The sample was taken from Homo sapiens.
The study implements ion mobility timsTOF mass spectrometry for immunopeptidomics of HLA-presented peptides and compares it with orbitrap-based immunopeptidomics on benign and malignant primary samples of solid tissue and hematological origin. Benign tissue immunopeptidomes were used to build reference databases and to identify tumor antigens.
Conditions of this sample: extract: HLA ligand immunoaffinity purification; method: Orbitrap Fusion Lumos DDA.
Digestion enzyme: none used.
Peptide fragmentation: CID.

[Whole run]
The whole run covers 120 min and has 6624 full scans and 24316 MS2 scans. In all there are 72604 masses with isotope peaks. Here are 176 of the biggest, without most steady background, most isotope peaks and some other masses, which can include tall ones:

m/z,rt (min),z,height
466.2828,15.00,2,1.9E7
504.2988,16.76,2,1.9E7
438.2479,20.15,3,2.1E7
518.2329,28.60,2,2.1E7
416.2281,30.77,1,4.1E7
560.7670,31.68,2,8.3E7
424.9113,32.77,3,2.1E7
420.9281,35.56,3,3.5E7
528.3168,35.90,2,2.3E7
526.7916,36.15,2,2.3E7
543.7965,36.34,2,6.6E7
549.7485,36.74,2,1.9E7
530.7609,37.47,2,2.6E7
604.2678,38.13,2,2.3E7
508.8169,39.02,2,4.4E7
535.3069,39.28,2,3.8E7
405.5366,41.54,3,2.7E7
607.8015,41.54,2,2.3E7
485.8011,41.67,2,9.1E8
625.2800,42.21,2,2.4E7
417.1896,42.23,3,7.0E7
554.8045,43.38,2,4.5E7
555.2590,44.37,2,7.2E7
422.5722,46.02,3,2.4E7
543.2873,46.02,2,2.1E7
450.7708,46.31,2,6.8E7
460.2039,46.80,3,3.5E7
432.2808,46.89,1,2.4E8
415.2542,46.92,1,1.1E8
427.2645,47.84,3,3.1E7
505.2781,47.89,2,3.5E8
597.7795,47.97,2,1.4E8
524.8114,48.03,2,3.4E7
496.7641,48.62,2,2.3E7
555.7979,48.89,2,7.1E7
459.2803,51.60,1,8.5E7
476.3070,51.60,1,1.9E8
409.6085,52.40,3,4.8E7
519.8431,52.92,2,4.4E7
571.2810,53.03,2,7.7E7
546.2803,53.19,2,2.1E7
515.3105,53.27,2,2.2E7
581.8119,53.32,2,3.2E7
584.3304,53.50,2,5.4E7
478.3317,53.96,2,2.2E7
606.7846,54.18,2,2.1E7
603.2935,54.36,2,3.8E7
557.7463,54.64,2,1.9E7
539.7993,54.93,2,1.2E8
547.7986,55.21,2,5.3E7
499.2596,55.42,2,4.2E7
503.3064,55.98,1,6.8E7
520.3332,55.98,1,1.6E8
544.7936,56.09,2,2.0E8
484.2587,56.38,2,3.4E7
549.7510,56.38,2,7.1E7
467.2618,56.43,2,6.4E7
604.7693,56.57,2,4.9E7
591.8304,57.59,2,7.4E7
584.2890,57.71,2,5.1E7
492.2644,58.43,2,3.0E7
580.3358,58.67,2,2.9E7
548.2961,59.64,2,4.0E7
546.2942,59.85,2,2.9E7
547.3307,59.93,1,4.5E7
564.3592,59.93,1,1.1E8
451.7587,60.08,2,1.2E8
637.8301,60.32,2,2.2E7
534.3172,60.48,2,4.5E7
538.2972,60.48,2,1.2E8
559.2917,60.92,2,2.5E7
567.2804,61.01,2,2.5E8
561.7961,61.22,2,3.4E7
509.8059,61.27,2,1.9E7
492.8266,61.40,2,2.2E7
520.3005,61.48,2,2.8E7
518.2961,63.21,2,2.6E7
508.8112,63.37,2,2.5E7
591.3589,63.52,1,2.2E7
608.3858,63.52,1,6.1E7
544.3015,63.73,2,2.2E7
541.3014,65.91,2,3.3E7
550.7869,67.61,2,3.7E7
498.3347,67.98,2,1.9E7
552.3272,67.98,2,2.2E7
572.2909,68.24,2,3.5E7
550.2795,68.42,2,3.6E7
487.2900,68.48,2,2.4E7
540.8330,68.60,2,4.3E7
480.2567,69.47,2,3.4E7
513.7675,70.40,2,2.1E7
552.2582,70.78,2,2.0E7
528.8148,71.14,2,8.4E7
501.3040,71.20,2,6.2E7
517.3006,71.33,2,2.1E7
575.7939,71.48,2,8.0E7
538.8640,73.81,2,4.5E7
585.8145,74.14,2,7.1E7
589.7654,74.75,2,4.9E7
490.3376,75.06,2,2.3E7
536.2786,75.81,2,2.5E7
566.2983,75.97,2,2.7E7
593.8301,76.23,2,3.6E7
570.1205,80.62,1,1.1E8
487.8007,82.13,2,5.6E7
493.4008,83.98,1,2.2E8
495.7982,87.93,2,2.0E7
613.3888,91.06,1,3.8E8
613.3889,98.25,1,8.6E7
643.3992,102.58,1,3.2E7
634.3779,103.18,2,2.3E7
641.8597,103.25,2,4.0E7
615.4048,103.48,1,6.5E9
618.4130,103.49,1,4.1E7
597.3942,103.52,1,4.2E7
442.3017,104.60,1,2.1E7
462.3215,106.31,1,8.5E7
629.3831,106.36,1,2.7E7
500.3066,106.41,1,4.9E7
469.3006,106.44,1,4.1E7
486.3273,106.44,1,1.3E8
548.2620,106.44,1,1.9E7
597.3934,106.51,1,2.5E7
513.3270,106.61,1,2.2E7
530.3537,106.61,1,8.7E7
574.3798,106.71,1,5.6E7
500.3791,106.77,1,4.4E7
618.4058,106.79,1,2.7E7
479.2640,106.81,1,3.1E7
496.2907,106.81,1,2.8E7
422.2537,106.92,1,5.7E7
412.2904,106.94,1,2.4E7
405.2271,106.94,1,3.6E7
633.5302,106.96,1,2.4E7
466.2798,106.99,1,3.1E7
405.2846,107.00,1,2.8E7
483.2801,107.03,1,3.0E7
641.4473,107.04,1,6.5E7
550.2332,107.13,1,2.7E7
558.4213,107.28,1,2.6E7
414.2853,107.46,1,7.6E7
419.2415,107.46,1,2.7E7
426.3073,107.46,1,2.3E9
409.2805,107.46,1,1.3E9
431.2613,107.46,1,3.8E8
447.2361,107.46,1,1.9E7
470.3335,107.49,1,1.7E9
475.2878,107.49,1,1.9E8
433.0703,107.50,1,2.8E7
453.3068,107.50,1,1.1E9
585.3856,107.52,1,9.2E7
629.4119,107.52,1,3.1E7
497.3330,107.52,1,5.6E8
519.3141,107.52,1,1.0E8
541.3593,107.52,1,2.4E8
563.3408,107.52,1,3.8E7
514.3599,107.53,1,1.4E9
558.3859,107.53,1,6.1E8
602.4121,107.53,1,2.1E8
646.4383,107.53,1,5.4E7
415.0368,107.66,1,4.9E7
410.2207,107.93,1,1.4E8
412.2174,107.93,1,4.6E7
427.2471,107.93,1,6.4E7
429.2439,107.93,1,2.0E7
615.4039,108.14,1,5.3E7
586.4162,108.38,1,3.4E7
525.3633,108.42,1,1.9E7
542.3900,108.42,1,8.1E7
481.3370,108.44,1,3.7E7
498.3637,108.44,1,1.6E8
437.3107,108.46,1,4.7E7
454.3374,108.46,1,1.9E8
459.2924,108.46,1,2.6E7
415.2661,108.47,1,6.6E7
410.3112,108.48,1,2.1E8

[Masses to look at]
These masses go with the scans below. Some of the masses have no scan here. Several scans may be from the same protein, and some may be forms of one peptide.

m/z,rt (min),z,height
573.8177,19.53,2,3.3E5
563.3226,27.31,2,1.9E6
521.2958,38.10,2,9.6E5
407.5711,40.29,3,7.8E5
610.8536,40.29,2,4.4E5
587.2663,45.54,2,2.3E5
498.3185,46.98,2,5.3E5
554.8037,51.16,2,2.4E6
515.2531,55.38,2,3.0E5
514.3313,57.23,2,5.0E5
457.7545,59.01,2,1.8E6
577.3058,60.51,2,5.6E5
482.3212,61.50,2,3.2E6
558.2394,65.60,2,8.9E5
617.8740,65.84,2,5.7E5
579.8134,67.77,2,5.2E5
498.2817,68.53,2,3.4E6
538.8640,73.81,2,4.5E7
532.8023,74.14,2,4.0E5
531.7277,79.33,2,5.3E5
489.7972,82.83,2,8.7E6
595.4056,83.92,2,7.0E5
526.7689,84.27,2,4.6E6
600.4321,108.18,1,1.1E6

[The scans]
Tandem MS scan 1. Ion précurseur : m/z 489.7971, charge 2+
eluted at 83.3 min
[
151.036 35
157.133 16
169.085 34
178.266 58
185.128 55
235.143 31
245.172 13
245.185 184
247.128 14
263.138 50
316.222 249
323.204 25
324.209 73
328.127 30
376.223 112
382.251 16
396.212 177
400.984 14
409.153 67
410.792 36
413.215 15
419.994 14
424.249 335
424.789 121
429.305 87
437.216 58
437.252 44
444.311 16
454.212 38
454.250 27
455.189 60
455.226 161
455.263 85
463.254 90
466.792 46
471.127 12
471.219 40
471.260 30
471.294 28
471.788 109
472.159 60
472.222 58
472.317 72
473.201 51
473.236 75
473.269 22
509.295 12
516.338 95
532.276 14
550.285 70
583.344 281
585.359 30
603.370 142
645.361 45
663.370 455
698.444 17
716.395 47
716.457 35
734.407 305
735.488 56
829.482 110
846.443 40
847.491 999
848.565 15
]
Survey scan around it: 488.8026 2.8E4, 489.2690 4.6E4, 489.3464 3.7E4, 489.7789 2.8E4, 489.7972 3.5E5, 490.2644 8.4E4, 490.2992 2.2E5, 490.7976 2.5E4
Interpreted peaks:
- 245.185: y2 +LL
- 316.222: y3 +A
- 429.305: y4 +L
- 516.338: y5 +S
- 603.370: y6 +S
- 716.457: y7 +I
- 263.138: b2 +VY
- 376.223: b3 +I
- 463.254: b4 +S
- 550.285: b5 +S
- 663.370: b6 +L
- 734.407: b7 +A
- 847.491: b8 +L
- 585.359: y6-H2O
- 698.444: y7-H2O
- 532.276: b5-H2O
- 645.361: b6-H2O
- 716.395: b7-H2O
- 829.482: b8-H2O
- 235.143: a2
- 157.133: int. LA-CO
- 185.128: int. LA
Peptide candidates:
1. VYISSLALL (near certain)
Protein: 26S proteasome non-ATPase regulatory subunit 14 (PSMD14, O00487)

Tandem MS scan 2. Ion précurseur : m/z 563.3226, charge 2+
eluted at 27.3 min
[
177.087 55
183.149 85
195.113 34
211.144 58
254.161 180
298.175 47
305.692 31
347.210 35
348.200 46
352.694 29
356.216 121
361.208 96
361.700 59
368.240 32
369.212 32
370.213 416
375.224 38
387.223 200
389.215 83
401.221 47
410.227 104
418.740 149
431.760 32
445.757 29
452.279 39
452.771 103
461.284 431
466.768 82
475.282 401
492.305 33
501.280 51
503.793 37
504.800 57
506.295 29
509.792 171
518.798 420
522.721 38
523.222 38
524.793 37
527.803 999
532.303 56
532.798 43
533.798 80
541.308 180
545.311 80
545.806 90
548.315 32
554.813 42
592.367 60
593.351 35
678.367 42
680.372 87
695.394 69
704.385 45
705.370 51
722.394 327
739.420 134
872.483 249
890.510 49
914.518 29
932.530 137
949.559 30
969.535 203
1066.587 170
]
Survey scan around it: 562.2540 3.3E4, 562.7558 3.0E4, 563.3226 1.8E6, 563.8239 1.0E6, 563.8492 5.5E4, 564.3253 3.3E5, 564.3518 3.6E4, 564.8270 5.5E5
Interpreted peaks:
- 177.087: y2 +SA
- 387.223: y4 +PI
- 872.483: y8
- 969.535: y9 +P
- 254.161: b2 +RP
- 305.692: b5^2 +RVT
- 739.420: b6 +E
- 370.213: b6^2
- 418.740: b7^2 +P
- 949.559: b8 +I
- 475.282: b8^2
- 518.798: b9^2 +S
- 369.212: y4-H2O
- 492.305: b4-NH3
- 592.367: b5-H2O
- 593.351: b5-NH3
- 722.394: b6-NH3
- 361.208: b6-H2O^2
- 361.700: b6-NH3^2
- 410.227: b7-NH3^2
- 932.530: b8-NH3
- 466.768: b8-NH3^2
- 509.792: b9-H2O^2
- 554.813: precursor-NH3^2
- 183.149: int. PI-CO
- 211.144: int. PI
- 298.175: int. PIS
- 680.372: int. PRVTEP
Peptide candidates:
1. RPRVTEPISA (near certain)
Protein: Apolipoprotein L1 (APOL1, O14791)

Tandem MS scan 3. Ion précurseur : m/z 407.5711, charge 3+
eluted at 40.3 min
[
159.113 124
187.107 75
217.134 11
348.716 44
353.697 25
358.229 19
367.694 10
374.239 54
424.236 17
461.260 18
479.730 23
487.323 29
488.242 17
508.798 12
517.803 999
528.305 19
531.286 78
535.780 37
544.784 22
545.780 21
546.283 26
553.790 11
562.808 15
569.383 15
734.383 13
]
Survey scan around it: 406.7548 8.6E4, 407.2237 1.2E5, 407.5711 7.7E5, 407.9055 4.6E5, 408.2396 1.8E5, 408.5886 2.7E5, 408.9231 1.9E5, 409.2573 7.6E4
Interpreted peaks:
- 374.239: y3 +VQK
- 487.323: y4 +L
- 461.260: y7^2 +RDY
- 517.803: y8^2 +I
- 187.107: b2 +SV
- 734.383: b6
- 367.694: b6^2
- 424.236: b7^2 +L
- 508.798: y8-H2O^2
- 159.113: a2
Peptide candidates:
1. SVIRDYLVQK (very likely)
Protein: Vacuolar protein sorting-associated protein 11 homolog (VPS11, Q9H270)

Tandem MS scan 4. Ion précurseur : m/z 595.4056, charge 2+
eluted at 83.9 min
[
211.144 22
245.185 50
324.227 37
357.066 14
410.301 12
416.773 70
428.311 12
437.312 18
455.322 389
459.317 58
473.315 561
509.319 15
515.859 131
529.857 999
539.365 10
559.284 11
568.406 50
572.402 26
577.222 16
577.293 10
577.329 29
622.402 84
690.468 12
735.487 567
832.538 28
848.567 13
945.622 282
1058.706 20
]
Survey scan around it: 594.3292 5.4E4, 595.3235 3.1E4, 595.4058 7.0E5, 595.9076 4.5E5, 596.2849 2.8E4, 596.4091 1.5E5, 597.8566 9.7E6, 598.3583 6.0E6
Interpreted peaks:
- 245.185: y2 +LL
- 455.322: y4 +PL
- 568.406: y5 +L
- 211.144: b2 +IP
- 509.319: b5 +RAA
- 622.402: b6 +L
- 735.487: b7 +L
- 832.538: b8 +P
- 416.773: b8^2
- 945.622: b9 +L
- 473.315: b9^2
- 1058.706: b10 +L
- 529.857: b10^2
- 437.312: y4-H2O
- 324.227: int. LLP
Peptide candidates:
1. IPRAALLPLLL (very likely)
Protein: Serine protease HTRA1 (HTRA1, Q92743)

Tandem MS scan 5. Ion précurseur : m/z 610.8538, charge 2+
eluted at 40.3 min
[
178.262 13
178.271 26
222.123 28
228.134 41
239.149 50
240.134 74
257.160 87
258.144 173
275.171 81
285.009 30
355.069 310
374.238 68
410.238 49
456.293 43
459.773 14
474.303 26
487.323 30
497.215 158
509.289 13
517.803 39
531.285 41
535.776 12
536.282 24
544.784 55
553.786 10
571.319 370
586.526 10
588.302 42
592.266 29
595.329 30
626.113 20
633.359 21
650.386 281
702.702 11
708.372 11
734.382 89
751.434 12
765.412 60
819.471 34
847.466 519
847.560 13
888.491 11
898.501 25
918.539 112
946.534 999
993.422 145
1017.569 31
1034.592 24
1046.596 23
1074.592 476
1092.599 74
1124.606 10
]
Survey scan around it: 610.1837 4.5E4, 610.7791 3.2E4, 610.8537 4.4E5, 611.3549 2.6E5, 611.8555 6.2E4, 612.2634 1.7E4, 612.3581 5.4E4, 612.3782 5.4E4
Same neutral mass as scan 3, at another charge and at about the same time. Shared peaks include that scan's b6, y3, y4 and y8^2.
Interpreted peaks:
- 275.171: y2 +QK
- 374.238: y3 +V
- 487.323: y4 +L
- 650.386: y5 +Y
- 765.412: y6 +D
- 1034.592: y8 +IR
- 517.803: y8^2
- 456.293: b4
- 571.319: b5 +D
- 734.382: b6 +Y
- 847.466: b7 +L
- 946.534: b8 +V
- 1074.592: b9 +Q
- 257.160: y2-H2O
- 258.144: y2-NH3
- 633.359: y5-NH3
- 1017.569: y8-NH3
- 509.289: y8-NH3^2
- 819.471: a7
- 918.539: a8
- 1046.596: a9
- 228.134: int. VQ
Peptide candidates:
1. SVIRDYLVQK (near certain)
Protein: Vacuolar protein sorting-associated protein 11 homolog (VPS11, Q9H270)

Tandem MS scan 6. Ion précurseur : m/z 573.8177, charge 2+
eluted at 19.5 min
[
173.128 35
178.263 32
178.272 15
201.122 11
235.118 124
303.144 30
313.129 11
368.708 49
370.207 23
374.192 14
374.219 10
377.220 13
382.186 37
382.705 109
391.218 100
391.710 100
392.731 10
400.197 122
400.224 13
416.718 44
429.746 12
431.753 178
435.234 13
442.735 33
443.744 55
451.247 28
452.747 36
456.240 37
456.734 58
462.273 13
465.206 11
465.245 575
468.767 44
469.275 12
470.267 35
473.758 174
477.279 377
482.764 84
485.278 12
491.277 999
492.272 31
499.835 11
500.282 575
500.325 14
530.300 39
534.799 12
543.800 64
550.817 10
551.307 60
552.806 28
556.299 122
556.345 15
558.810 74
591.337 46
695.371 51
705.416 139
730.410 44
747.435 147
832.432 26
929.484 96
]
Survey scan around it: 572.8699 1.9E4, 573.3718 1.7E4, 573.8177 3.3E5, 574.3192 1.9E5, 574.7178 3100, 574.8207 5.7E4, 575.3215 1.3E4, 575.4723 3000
Interpreted peaks:
- 303.144: y2 +HF
- 400.197: y3 +P
- 556.299: y4 +R
- 473.758: y7^2 +PHR
- 530.300: y8^2 +L
- 201.122: b2 +SL
- 435.234: b4 +PH
- 591.337: b5 +R
- 747.435: b6 +R
- 374.219: b6^2
- 491.277: b8^2 +PH
- 382.186: y3-H2O
- 695.371: y5-NH3
- 832.432: y6-NH3
- 416.718: y6-NH3^2
- 929.484: y7-NH3
- 465.245: y7-NH3^2
- 730.410: b6-NH3
- 482.764: b8-NH3^2
- 173.128: a2
- 235.118: int. PH
- 391.218: int. PHR
Peptide candidates:
1. SLPHRRPHF (near certain)
Protein: Clusterin (CLU, P10909)

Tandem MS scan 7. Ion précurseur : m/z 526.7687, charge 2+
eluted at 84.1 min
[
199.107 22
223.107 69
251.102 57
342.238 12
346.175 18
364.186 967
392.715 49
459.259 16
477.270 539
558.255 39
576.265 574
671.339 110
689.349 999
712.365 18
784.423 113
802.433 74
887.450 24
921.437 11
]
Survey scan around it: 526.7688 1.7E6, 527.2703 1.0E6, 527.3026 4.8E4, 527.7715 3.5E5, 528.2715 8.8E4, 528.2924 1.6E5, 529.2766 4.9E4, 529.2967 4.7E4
Interpreted peaks:
- 364.186: y3 +PTF
- 477.270: y4 +L
- 802.433: y7 +PDL
- 251.102: b2 +SY
- 576.265: b5 +PDL
- 689.349: b6 +L
- 887.450: b8 +PT
- 346.175: y3-H2O
- 459.259: y4-H2O
- 784.423: y7-H2O
- 558.255: b5-H2O
- 671.339: b6-H2O
- 223.107: a2
- 199.107: int. PT
Peptide candidates:
1. SYPDLLPTF (near certain)
Protein: Eukaryotic translation initiation factor 2D (EIF2D, P41214)

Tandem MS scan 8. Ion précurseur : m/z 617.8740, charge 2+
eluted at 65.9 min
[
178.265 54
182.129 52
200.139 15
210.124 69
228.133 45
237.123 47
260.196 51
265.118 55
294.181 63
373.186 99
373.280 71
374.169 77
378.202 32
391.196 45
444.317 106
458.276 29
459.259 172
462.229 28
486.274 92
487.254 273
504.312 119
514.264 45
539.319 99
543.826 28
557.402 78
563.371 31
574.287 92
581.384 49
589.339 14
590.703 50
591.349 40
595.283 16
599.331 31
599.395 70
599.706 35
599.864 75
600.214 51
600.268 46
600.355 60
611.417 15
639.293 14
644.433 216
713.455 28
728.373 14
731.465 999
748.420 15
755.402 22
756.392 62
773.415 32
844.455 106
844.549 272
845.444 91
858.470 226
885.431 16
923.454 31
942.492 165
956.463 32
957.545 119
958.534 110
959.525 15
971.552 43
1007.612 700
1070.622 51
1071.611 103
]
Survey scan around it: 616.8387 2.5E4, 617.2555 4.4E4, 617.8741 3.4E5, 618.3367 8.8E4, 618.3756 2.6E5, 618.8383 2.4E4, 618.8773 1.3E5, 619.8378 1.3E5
Interpreted peaks:
- 260.196: y2 +LK
- 373.280: y3 +L
- 444.317: y4 +A
- 557.402: y5 +L
- 644.433: y6 +S
- 731.465: y7 +S
- 844.549: y8 +I
- 1007.612: y9 +Y
- 504.312: y9^2
- 228.133: b2 +QV
- 391.196: b3 +Y
- 713.455: y7-H2O
- 210.124: b2-H2O
- 373.186: b3-H2O
- 374.169: b3-NH3
- 486.274: b4-H2O
- 487.254: b4-NH3
- 574.287: b5-NH3
- 773.415: b7-H2O
- 844.455: b8-H2O
- 845.444: b8-NH3
- 957.545: b9-H2O
- 1070.622: b10-H2O
- 1071.611: b10-NH3
- 200.139: a2
Peptide candidates:
1. QVYISSLALLK (near certain)
Protein: 26S proteasome non-ATPase regulatory subunit 14 (PSMD14, O00487)
Likely also present: TYLPAPEGLKF, 2+, precursor 618.34. Ions: b2 265.118, y2 294.181, b3 378.202, y8 858.470, b9 942.492, y9 971.552

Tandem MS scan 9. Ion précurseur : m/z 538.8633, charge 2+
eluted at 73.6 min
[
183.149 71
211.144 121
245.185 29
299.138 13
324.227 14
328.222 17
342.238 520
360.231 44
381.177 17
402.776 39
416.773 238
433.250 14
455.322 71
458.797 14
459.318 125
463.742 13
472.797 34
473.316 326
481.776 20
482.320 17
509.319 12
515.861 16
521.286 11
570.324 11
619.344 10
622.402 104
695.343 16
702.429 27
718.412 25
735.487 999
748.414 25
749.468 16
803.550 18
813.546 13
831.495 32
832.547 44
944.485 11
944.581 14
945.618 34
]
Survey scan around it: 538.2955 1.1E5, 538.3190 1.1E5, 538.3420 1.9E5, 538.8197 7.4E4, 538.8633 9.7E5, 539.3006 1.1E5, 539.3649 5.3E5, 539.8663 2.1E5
Against scan 4, the neutral mass is about 113.08 Da lighter. Recurring here: scan 4's b2, b5, b6, b7, b8^2, b9, b9^2 and y2. Moved by the same mass: that scan's y4 to 342.238 (y3 here), y5 to 455.322 (y4 here).
Interpreted peaks:
- 245.185: y2 +LL
- 342.238: y3 +P
- 455.322: y4 +L
- 482.320: y9^2
- 211.144: b2 +IP
- 509.319: b5 +RAA
- 622.402: b6 +L
- 735.487: b7 +L
- 416.773: b8^2 +P
- 945.618: b9 +L
- 473.316: b9^2
- 324.227: y3-H2O
- 183.149: a2
Peptide candidates:
1. IPRAALLPLL (very likely)
Protein: Serine protease HTRA1 (HTRA1, Q92743)

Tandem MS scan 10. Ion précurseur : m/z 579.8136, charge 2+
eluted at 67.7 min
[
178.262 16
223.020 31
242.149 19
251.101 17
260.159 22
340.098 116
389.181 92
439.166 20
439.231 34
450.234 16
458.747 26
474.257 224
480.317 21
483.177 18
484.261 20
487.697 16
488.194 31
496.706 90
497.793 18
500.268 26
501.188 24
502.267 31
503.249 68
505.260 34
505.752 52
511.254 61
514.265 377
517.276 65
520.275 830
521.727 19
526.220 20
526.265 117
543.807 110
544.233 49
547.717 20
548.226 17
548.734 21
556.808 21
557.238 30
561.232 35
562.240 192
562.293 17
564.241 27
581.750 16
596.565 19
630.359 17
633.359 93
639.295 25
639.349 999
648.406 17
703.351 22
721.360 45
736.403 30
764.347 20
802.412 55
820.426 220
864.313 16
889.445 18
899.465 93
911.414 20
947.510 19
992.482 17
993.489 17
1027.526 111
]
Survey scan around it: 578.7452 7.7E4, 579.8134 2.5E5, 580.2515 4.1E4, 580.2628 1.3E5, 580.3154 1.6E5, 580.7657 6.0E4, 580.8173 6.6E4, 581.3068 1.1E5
Interpreted peaks:
- 260.159: y2 +QL
- 520.275: y4 +PY
- 633.359: y5 +L
- 526.265: b4
- 639.349: b5 +L
- 736.403: b6 +P
- 899.465: b7 +Y
- 450.234: b7^2
- 1027.526: b8 +Q
- 514.265: b8^2
- 242.149: y2-H2O
- 502.267: y4-H2O
- 503.249: y4-NH3
- 505.260: b8-H2O^2
- 505.752: b8-NH3^2
- 251.101: int. YS
- 389.181: int. PYQ
- 511.254: int. YSFL
Peptide candidates:
1. KYSFLPYQL (near certain)
Protein: Bifunctional apoptosis regulator (BFAR, Q9NZS9)

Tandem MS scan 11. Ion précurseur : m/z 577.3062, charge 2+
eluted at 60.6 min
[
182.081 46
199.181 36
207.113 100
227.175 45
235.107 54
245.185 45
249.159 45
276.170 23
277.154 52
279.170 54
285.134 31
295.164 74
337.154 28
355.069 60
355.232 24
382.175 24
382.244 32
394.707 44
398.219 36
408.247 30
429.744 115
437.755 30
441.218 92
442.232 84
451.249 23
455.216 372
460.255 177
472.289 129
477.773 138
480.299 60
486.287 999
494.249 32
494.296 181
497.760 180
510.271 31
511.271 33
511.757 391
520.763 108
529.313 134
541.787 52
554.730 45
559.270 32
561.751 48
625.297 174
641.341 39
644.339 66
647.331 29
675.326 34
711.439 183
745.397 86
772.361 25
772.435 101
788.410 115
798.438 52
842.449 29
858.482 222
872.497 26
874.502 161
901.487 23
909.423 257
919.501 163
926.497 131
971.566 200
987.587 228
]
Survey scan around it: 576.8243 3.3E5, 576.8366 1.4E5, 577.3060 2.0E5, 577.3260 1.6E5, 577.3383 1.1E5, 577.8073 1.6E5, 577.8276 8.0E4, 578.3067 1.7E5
Interpreted peaks:
- 245.185: y2 +LL
- 382.244: y3 +H
- 529.313: y4 +F
- 644.339: y5 +D
- 772.435: y6 +K
- 919.501: y7 +F
- 460.255: y7^2
- 541.787: y8^2 +Y
- 235.107: b2 +AY
- 382.175: b3 +F
- 510.271: b4 +K
- 625.297: b5 +D
- 772.361: b6 +F
- 909.423: b7 +H
- 455.216: b7^2
- 511.757: b8^2 +L
- 227.175: y2-H2O
- 901.487: y7-H2O
- 451.249: y7-H2O^2
- 207.113: a2
- 398.219: int. FHL
Peptide candidates:
1. AYFKDFHLL (near certain)
Protein: Solute carrier family 13 member 1 (SLC13A1, Q9BZW2)
Likely also present: FRNVEVLIY, 2+, precursor 576.82. Ions: y1 182.081, y2 295.164, y3 408.247, b6 745.397, b7 858.482, b8 971.566

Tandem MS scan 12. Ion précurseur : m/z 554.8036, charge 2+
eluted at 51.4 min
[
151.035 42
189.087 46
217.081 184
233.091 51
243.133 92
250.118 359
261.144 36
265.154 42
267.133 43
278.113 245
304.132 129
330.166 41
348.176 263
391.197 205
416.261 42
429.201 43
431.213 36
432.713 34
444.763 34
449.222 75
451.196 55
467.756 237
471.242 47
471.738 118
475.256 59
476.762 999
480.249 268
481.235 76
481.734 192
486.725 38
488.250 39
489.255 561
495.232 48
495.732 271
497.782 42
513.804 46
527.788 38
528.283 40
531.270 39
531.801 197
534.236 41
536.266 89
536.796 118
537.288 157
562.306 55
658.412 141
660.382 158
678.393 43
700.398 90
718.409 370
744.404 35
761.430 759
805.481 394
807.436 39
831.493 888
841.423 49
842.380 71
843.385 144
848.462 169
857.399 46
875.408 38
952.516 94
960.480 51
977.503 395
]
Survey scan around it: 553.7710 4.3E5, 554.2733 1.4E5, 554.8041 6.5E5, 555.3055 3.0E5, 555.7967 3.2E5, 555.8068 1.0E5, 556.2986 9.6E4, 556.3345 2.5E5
Interpreted peaks:
- 261.144: y2 +EI
- 348.176: y3 +S
- 449.222: y4 +T
- 562.306: y5 +I
- 718.409: y6 +R
- 831.493: y7 +I
- 497.782: y8^2 +Y
- 278.113: b2 +NY
- 391.197: b3 +I
- 660.382: b5 +RI
- 761.430: b6 +T
- 848.462: b7 +S
- 977.503: b8 +E
- 489.255: b8^2
- 243.133: y2-H2O
- 330.166: y3-H2O
- 431.213: y4-H2O
- 700.398: y6-H2O
- 744.404: b6-NH3
- 960.480: b8-NH3
- 480.249: b8-H2O^2
- 250.118: a2
- 189.087: int. TS
- 217.081: int. SE
Peptide candidates:
1. NYIRITSEI (near certain)
Protein: Putative pre-mRNA-splicing factor ATP-dependent RNA helicase DHX32 (DHX32, Q7L7V1)

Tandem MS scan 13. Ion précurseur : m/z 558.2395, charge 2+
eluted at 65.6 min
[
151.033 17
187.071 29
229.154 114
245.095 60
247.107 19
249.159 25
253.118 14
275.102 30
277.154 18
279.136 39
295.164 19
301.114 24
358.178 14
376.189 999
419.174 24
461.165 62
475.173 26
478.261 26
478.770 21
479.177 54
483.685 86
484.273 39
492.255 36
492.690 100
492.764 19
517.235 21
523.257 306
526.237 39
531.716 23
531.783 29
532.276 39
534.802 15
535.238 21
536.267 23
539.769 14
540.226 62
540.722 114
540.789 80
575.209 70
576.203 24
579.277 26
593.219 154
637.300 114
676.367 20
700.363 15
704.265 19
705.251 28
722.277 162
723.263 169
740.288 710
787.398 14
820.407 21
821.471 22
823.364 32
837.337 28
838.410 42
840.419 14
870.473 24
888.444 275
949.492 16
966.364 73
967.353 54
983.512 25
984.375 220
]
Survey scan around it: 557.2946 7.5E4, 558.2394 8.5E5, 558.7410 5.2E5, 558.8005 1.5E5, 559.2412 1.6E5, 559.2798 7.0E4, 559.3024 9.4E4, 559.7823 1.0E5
Interpreted peaks:
- 279.136: y2 +M(ox)L
- 376.189: y3 +P
- 523.257: y4 +F
- 637.300: y5 +N
- 823.364: y7 +GE
- 479.177: b4
- 593.219: b5 +N
- 740.288: b6 +F
- 837.337: b7 +P
- 984.375: b8 +M(ox)
- 358.178: y3-H2O
- 275.102: b2-H2O
- 461.165: b4-H2O
- 575.209: b5-H2O
- 722.277: b6-H2O
- 723.263: b6-NH3
- 966.364: b8-H2O
- 967.353: b8-NH3
- 526.237: precursor-CH4SO^2
- 187.071: int. GE
- 245.095: int. PM(ox)
- 301.114: int. GEN
Peptide candidates:
1. EYGENFPM(ox)L (near certain)
Protein: Zinc finger protein 121 (ZNF121, P58317)

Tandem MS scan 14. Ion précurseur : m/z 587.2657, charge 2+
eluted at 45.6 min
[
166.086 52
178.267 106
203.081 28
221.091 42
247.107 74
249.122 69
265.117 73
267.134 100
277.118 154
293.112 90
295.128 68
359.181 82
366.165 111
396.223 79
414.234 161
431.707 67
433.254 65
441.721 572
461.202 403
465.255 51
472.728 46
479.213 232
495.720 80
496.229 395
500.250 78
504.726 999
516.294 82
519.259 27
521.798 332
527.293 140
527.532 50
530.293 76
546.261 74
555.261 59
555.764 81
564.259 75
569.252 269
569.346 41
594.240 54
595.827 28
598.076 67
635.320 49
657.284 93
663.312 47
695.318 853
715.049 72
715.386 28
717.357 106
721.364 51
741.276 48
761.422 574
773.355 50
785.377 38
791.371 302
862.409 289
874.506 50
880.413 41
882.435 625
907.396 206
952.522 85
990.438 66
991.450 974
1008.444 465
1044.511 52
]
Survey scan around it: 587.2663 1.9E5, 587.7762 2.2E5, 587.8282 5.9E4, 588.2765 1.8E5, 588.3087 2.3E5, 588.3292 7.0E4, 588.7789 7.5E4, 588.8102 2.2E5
Interpreted peaks:
- 166.086: y1 +F
- 267.134: y2 +T
- 479.213: y4 +PD
- 594.240: y5 +D
- 741.276: y6 +M(ox)
- 433.254: b3 +RYL
- 695.318: b5 +M(ox)D
- 907.396: b7 +PD
- 1008.444: b8 +T
- 504.726: b8^2
- 249.122: y2-H2O
- 461.202: y4-H2O
- 516.294: b4-CH4SO
- 990.438: b8-H2O
- 495.720: b8-H2O^2
Peptide candidates:
1. RYLM(ox)DPDTF (near certain)
Protein: DNA dC->dU-editing enzyme APOBEC-3B (APOBEC3B, Q9UH17)

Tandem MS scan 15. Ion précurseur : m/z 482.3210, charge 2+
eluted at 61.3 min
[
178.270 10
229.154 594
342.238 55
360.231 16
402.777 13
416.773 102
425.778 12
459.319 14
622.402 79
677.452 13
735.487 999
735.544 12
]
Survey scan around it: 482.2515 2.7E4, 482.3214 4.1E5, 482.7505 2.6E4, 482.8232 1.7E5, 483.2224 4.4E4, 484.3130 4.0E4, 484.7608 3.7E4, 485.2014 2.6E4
Relative to scan 9, the neutral mass is about 113.08 Da lighter. Shared peaks include scan 9's b6, b7 and b8^2. Shifted by that mass, divided by the ion's charge: scan 9's y3 to 229.154 (y2 here), y4 to 342.238 (y3 here), y9^2 to 425.778 (y8^2 here).
Interpreted peaks:
- 229.154: y2 +PL
- 342.238: y3 +L
- 425.778: y8^2
- 622.402: b6
- 735.487: b7 +L
- 416.773: b8^2 +P
Peptide candidates:
1. IPRAALLPL (very likely)
2. LRAPALLPL (long shot)
The evidence is split between these peptides.
Protein: Serine protease HTRA1 (HTRA1, Q92743)

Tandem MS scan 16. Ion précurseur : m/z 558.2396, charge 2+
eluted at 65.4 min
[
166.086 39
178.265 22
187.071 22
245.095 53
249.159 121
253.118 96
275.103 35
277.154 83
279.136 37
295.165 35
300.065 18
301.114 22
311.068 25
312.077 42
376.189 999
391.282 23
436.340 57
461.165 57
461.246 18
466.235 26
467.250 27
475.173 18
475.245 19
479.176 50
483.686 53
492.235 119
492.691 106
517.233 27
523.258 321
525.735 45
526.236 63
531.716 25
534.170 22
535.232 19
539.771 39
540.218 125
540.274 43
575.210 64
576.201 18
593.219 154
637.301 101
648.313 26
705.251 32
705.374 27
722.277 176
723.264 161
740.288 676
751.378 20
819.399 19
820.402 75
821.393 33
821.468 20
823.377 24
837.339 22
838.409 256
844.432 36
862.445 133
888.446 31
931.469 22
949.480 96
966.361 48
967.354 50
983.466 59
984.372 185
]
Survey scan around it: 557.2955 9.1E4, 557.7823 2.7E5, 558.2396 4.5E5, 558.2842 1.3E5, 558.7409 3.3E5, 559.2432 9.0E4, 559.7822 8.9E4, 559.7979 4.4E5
The same precursor as scan 13 and at about the same time. The peaks in common include that scan's b5, b6, b7, b8, y2, y3, y4 and y5.
Interpreted peaks:
- 279.136: y2 +M(ox)L
- 376.189: y3 +P
- 523.258: y4 +F
- 637.301: y5 +N
- 479.176: b4
- 593.219: b5 +N
- 740.288: b6 +F
- 837.339: b7 +P
- 984.372: b8 +M(ox)
- 275.103: b2-H2O
- 461.165: b4-H2O
- 575.210: b5-H2O
- 722.277: b6-H2O
- 723.264: b6-NH3
- 966.361: b8-H2O
- 967.354: b8-NH3
- 526.236: precursor-CH4SO^2
- 187.071: int. GE
- 245.095: int. PM(ox)
- 301.114: int. GEN
Peptide candidates:
1. EYGENFPM(ox)L (near certain)
Protein: Zinc finger protein 121 (ZNF121, P58317)

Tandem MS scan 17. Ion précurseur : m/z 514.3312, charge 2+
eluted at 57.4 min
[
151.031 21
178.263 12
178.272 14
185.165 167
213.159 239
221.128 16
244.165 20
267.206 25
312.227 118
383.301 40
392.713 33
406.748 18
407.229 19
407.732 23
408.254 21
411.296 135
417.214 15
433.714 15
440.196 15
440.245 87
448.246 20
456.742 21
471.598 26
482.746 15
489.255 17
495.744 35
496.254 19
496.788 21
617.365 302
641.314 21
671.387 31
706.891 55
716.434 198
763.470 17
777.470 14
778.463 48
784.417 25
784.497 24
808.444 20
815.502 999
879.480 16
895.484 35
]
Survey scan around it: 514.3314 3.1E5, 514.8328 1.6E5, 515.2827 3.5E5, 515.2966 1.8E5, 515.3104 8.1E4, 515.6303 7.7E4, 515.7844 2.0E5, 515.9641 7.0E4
Interpreted peaks:
- 244.165: y2 +PK
- 407.229: y3 +Y
- 617.365: y5 +PL
- 716.434: y6 +V
- 815.502: y7 +V
- 408.254: y7^2
- 213.159: b2 +LV
- 312.227: b3 +V
- 411.296: b4 +V
- 784.497: b7 +PLY
- 185.165: a2
- 383.301: a4
Peptide candidates:
1. LVVVPLYPK (near certain)
Protein: Putative pre-mRNA-splicing factor ATP-dependent RNA helicase DHX32 (DHX32, Q7L7V1)

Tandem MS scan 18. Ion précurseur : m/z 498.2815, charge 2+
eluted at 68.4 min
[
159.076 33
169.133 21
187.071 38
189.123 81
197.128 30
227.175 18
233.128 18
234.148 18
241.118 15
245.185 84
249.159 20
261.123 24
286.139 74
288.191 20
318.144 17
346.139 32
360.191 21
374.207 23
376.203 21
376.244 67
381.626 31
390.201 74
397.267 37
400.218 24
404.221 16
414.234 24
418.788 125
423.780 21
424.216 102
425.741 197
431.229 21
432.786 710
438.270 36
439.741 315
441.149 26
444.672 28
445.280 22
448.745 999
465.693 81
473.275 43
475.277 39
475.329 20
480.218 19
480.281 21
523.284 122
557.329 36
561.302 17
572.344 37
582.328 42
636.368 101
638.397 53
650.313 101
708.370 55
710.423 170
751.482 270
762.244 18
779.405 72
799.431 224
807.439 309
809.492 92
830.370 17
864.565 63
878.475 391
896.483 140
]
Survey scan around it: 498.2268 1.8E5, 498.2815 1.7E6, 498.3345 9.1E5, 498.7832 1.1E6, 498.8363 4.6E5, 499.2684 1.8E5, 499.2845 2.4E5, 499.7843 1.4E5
Interpreted peaks:
- 189.123: y2 +AV
- 288.191: y3 +V
- 582.328: y5 +FF
- 710.423: y6 +K
- 809.492: y7 +V
- 187.071: b2 +DA
- 286.139: b3 +V
- 414.234: b4 +K
- 561.302: b5 +F
- 708.370: b6 +F
- 807.439: b7 +V
- 404.221: b7^2
- 878.475: b8 +A
- 439.741: b8^2
- 431.229: b8-NH3^2
- 159.076: a2
Peptide candidates:
1. DAVKFFVAV (near certain)
Protein: C-Jun-amino-terminal kinase-interacting protein 4 (SPAG9, O60271)

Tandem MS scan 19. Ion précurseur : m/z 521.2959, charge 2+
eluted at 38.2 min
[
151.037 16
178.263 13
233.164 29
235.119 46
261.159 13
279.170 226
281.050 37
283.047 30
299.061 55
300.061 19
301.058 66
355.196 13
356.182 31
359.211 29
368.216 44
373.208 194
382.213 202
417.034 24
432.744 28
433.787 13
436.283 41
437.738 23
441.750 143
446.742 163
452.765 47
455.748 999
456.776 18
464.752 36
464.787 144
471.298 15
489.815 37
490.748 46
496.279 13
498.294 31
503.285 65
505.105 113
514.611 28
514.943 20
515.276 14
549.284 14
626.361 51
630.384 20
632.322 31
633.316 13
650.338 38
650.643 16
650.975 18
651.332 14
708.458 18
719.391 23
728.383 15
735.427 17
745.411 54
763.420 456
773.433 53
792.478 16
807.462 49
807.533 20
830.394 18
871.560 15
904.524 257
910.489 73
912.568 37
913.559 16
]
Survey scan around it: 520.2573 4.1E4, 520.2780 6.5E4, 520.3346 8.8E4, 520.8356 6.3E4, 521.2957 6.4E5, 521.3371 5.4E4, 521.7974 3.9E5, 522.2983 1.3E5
Interpreted peaks:
- 279.170: y2 +FL
- 904.524: y8
- 452.765: y8^2
- 235.119: b2 +HP
- 549.284: b5 +RAS
- 650.338: b6 +T
- 763.420: b7 +I
- 382.213: b7^2
- 910.489: b8 +F
- 455.748: b8^2
- 261.159: y2-H2O
- 373.208: b3-H2O
- 632.322: b6-H2O
- 745.411: b7-H2O
- 446.742: b8-H2O^2
- 735.427: a7
- 626.361: int. PRASTI
Peptide candidates:
1. HPRASTIFL (near certain)
Protein: Cyclin-Y (CCNY, Q8ND76) (or a close relative)

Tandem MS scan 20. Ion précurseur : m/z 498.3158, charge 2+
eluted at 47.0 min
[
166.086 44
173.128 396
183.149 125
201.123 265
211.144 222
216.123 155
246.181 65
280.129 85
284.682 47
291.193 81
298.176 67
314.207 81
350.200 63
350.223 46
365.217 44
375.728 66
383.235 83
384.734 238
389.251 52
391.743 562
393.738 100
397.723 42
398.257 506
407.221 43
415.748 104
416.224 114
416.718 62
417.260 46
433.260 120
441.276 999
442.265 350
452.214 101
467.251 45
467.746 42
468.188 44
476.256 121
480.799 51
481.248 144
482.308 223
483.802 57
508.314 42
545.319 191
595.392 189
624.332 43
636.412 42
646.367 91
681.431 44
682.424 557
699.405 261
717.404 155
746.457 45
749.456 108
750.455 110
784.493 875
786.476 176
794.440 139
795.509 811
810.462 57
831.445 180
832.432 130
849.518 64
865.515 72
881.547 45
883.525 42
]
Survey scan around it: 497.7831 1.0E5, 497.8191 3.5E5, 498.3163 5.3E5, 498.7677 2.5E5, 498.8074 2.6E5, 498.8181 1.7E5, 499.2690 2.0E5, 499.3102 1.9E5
Interpreted peaks:
- 246.181: y2 +VK
- 482.308: y4 +VH
- 595.392: y5 +I
- 682.424: y6 +S
- 795.509: y7 +L
- 398.257: y7^2
- 201.123: b2 +SI
- 314.207: b3 +L
- 750.455: b7
- 375.728: b7^2
- 849.518: b8 +V
- 389.251: y7-H2O^2
- 173.128: a2
Peptide candidates:
1. SILSIVHVK (near certain)
Protein: C-Jun-amino-terminal kinase-interacting protein 4 (SPAG9, O60271)
Likely also present: RFIGATANF, 2+, precursor 498.77. Ions: y1 166.086, y2 280.129, b3 417.260, y4 452.214, b5 545.319, b6 646.367, b7 717.404, b8 831.445

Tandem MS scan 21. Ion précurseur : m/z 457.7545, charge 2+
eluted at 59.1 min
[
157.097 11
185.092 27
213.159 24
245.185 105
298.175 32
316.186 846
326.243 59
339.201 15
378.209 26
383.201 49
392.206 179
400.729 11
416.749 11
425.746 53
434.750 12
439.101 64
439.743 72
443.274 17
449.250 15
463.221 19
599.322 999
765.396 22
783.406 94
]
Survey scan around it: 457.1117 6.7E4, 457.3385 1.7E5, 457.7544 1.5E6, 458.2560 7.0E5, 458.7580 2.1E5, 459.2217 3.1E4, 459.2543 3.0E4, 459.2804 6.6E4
Interpreted peaks:
- 316.186: y3 +PSI
- 463.221: y4 +M(ox)
- 339.201: b3 +IPQ
- 599.322: b5 +IM(ox)
- 783.406: b7 +PS
- 298.175: y3-H2O
- 765.396: b7-H2O
- 157.097: int. PS-CO
- 185.092: int. PS
Peptide candidates:
1. IPQIM(ox)PSI (near certain)
Protein: Mothers against decapentaplegic homolog 5 (SMAD5, Q99717)

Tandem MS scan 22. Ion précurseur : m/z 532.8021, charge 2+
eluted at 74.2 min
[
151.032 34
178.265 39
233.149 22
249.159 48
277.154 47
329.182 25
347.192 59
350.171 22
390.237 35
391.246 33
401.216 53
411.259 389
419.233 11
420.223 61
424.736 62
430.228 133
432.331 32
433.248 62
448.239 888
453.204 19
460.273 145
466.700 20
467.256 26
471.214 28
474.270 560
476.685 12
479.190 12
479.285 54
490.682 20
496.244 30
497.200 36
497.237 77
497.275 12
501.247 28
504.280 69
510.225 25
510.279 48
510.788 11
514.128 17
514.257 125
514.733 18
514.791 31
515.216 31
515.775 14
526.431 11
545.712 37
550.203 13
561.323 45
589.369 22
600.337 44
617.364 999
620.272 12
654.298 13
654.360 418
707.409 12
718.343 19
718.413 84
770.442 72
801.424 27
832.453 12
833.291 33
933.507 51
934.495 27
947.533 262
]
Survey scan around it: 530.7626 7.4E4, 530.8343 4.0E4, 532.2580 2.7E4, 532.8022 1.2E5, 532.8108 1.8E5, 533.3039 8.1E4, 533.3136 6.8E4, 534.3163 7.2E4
Interpreted peaks:
- 233.149: y2 +TL
- 347.192: y3 +N
- 448.239: y4 +T
- 561.323: y5 +I
- 277.154: b2 +IY
- 390.237: b3 +L
- 504.280: b4 +N
- 617.364: b5 +I
- 718.413: b6 +T
- 832.453: b7 +N
- 933.507: b8 +T
- 329.182: y3-H2O
- 430.228: y4-H2O
- 770.442: y7-H2O
- 600.337: b5-NH3
- 249.159: a2
- 589.369: a5
Peptide candidates:
1. IYLNITNTL (near certain)
Protein: Transmembrane protein 106B (TMEM106B, Q9NUM4)

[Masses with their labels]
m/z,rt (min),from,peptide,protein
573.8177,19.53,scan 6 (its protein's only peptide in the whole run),SLPHRRPHF,CLU (rests on one peptide)
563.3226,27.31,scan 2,RPRVTEPISA,APOL1
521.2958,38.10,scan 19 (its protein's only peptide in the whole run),HPRASTIFL,CCNY (or a close relative) (rests on one peptide)
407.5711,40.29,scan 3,SVIRDYLVQK,VPS11
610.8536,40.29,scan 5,SVIRDYLVQK,VPS11
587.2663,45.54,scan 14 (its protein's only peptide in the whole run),RYLM(ox)DPDTF,APOBEC3B (rests on one peptide)
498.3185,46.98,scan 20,SILSIVHVK,SPAG9
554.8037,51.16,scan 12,NYIRITSEI,DHX32
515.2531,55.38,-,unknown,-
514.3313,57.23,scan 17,LVVVPLYPK,DHX32
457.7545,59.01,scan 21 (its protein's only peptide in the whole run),IPQIM(ox)PSI,SMAD5 (rests on one peptide)
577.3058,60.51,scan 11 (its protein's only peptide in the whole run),AYFKDFHLL,SLC13A1 (rests on one peptide)
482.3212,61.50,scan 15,IPRAALLPL,HTRA1
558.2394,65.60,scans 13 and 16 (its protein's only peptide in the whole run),EYGENFPM(ox)L,ZNF121 (rests on one peptide)
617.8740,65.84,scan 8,QVYISSLALLK,PSMD14
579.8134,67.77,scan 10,KYSFLPYQL,BFAR
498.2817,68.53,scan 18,DAVKFFVAV,SPAG9
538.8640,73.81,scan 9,IPRAALLPLL,HTRA1
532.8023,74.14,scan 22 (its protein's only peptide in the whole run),IYLNITNTL,TMEM106B (rests on one peptide)
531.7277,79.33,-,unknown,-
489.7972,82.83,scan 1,VYISSLALL,PSMD14
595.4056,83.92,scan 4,IPRAALLPLLL,HTRA1
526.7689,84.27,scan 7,SYPDLLPTF,EIF2D
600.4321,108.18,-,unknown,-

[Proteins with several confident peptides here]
- Scans 1 and 8: 2 peptides of 26S proteasome non-ATPase regulatory subunit 14 (PSMD14, O00487). These scans cover residues 30-40 of its 310 residues.
- Scans 4, 9 and 15: 3 peptides of Serine protease HTRA1 (HTRA1, Q92743). These scans cover residues 3-13 of its 480 residues.
- Scans 12 and 17: 2 peptides of Putative pre-mRNA-splicing factor ATP-dependent RNA helicase DHX32 (DHX32, Q7L7V1). These scans cover residues 305-313 and 676-684 of its 743 residues.
- Scans 18 and 20: 2 peptides of C-Jun-amino-terminal kinase-interacting protein 4 (SPAG9, O60271). These scans cover residues 1002-1010 and 1224-1232 of its 1321 residues.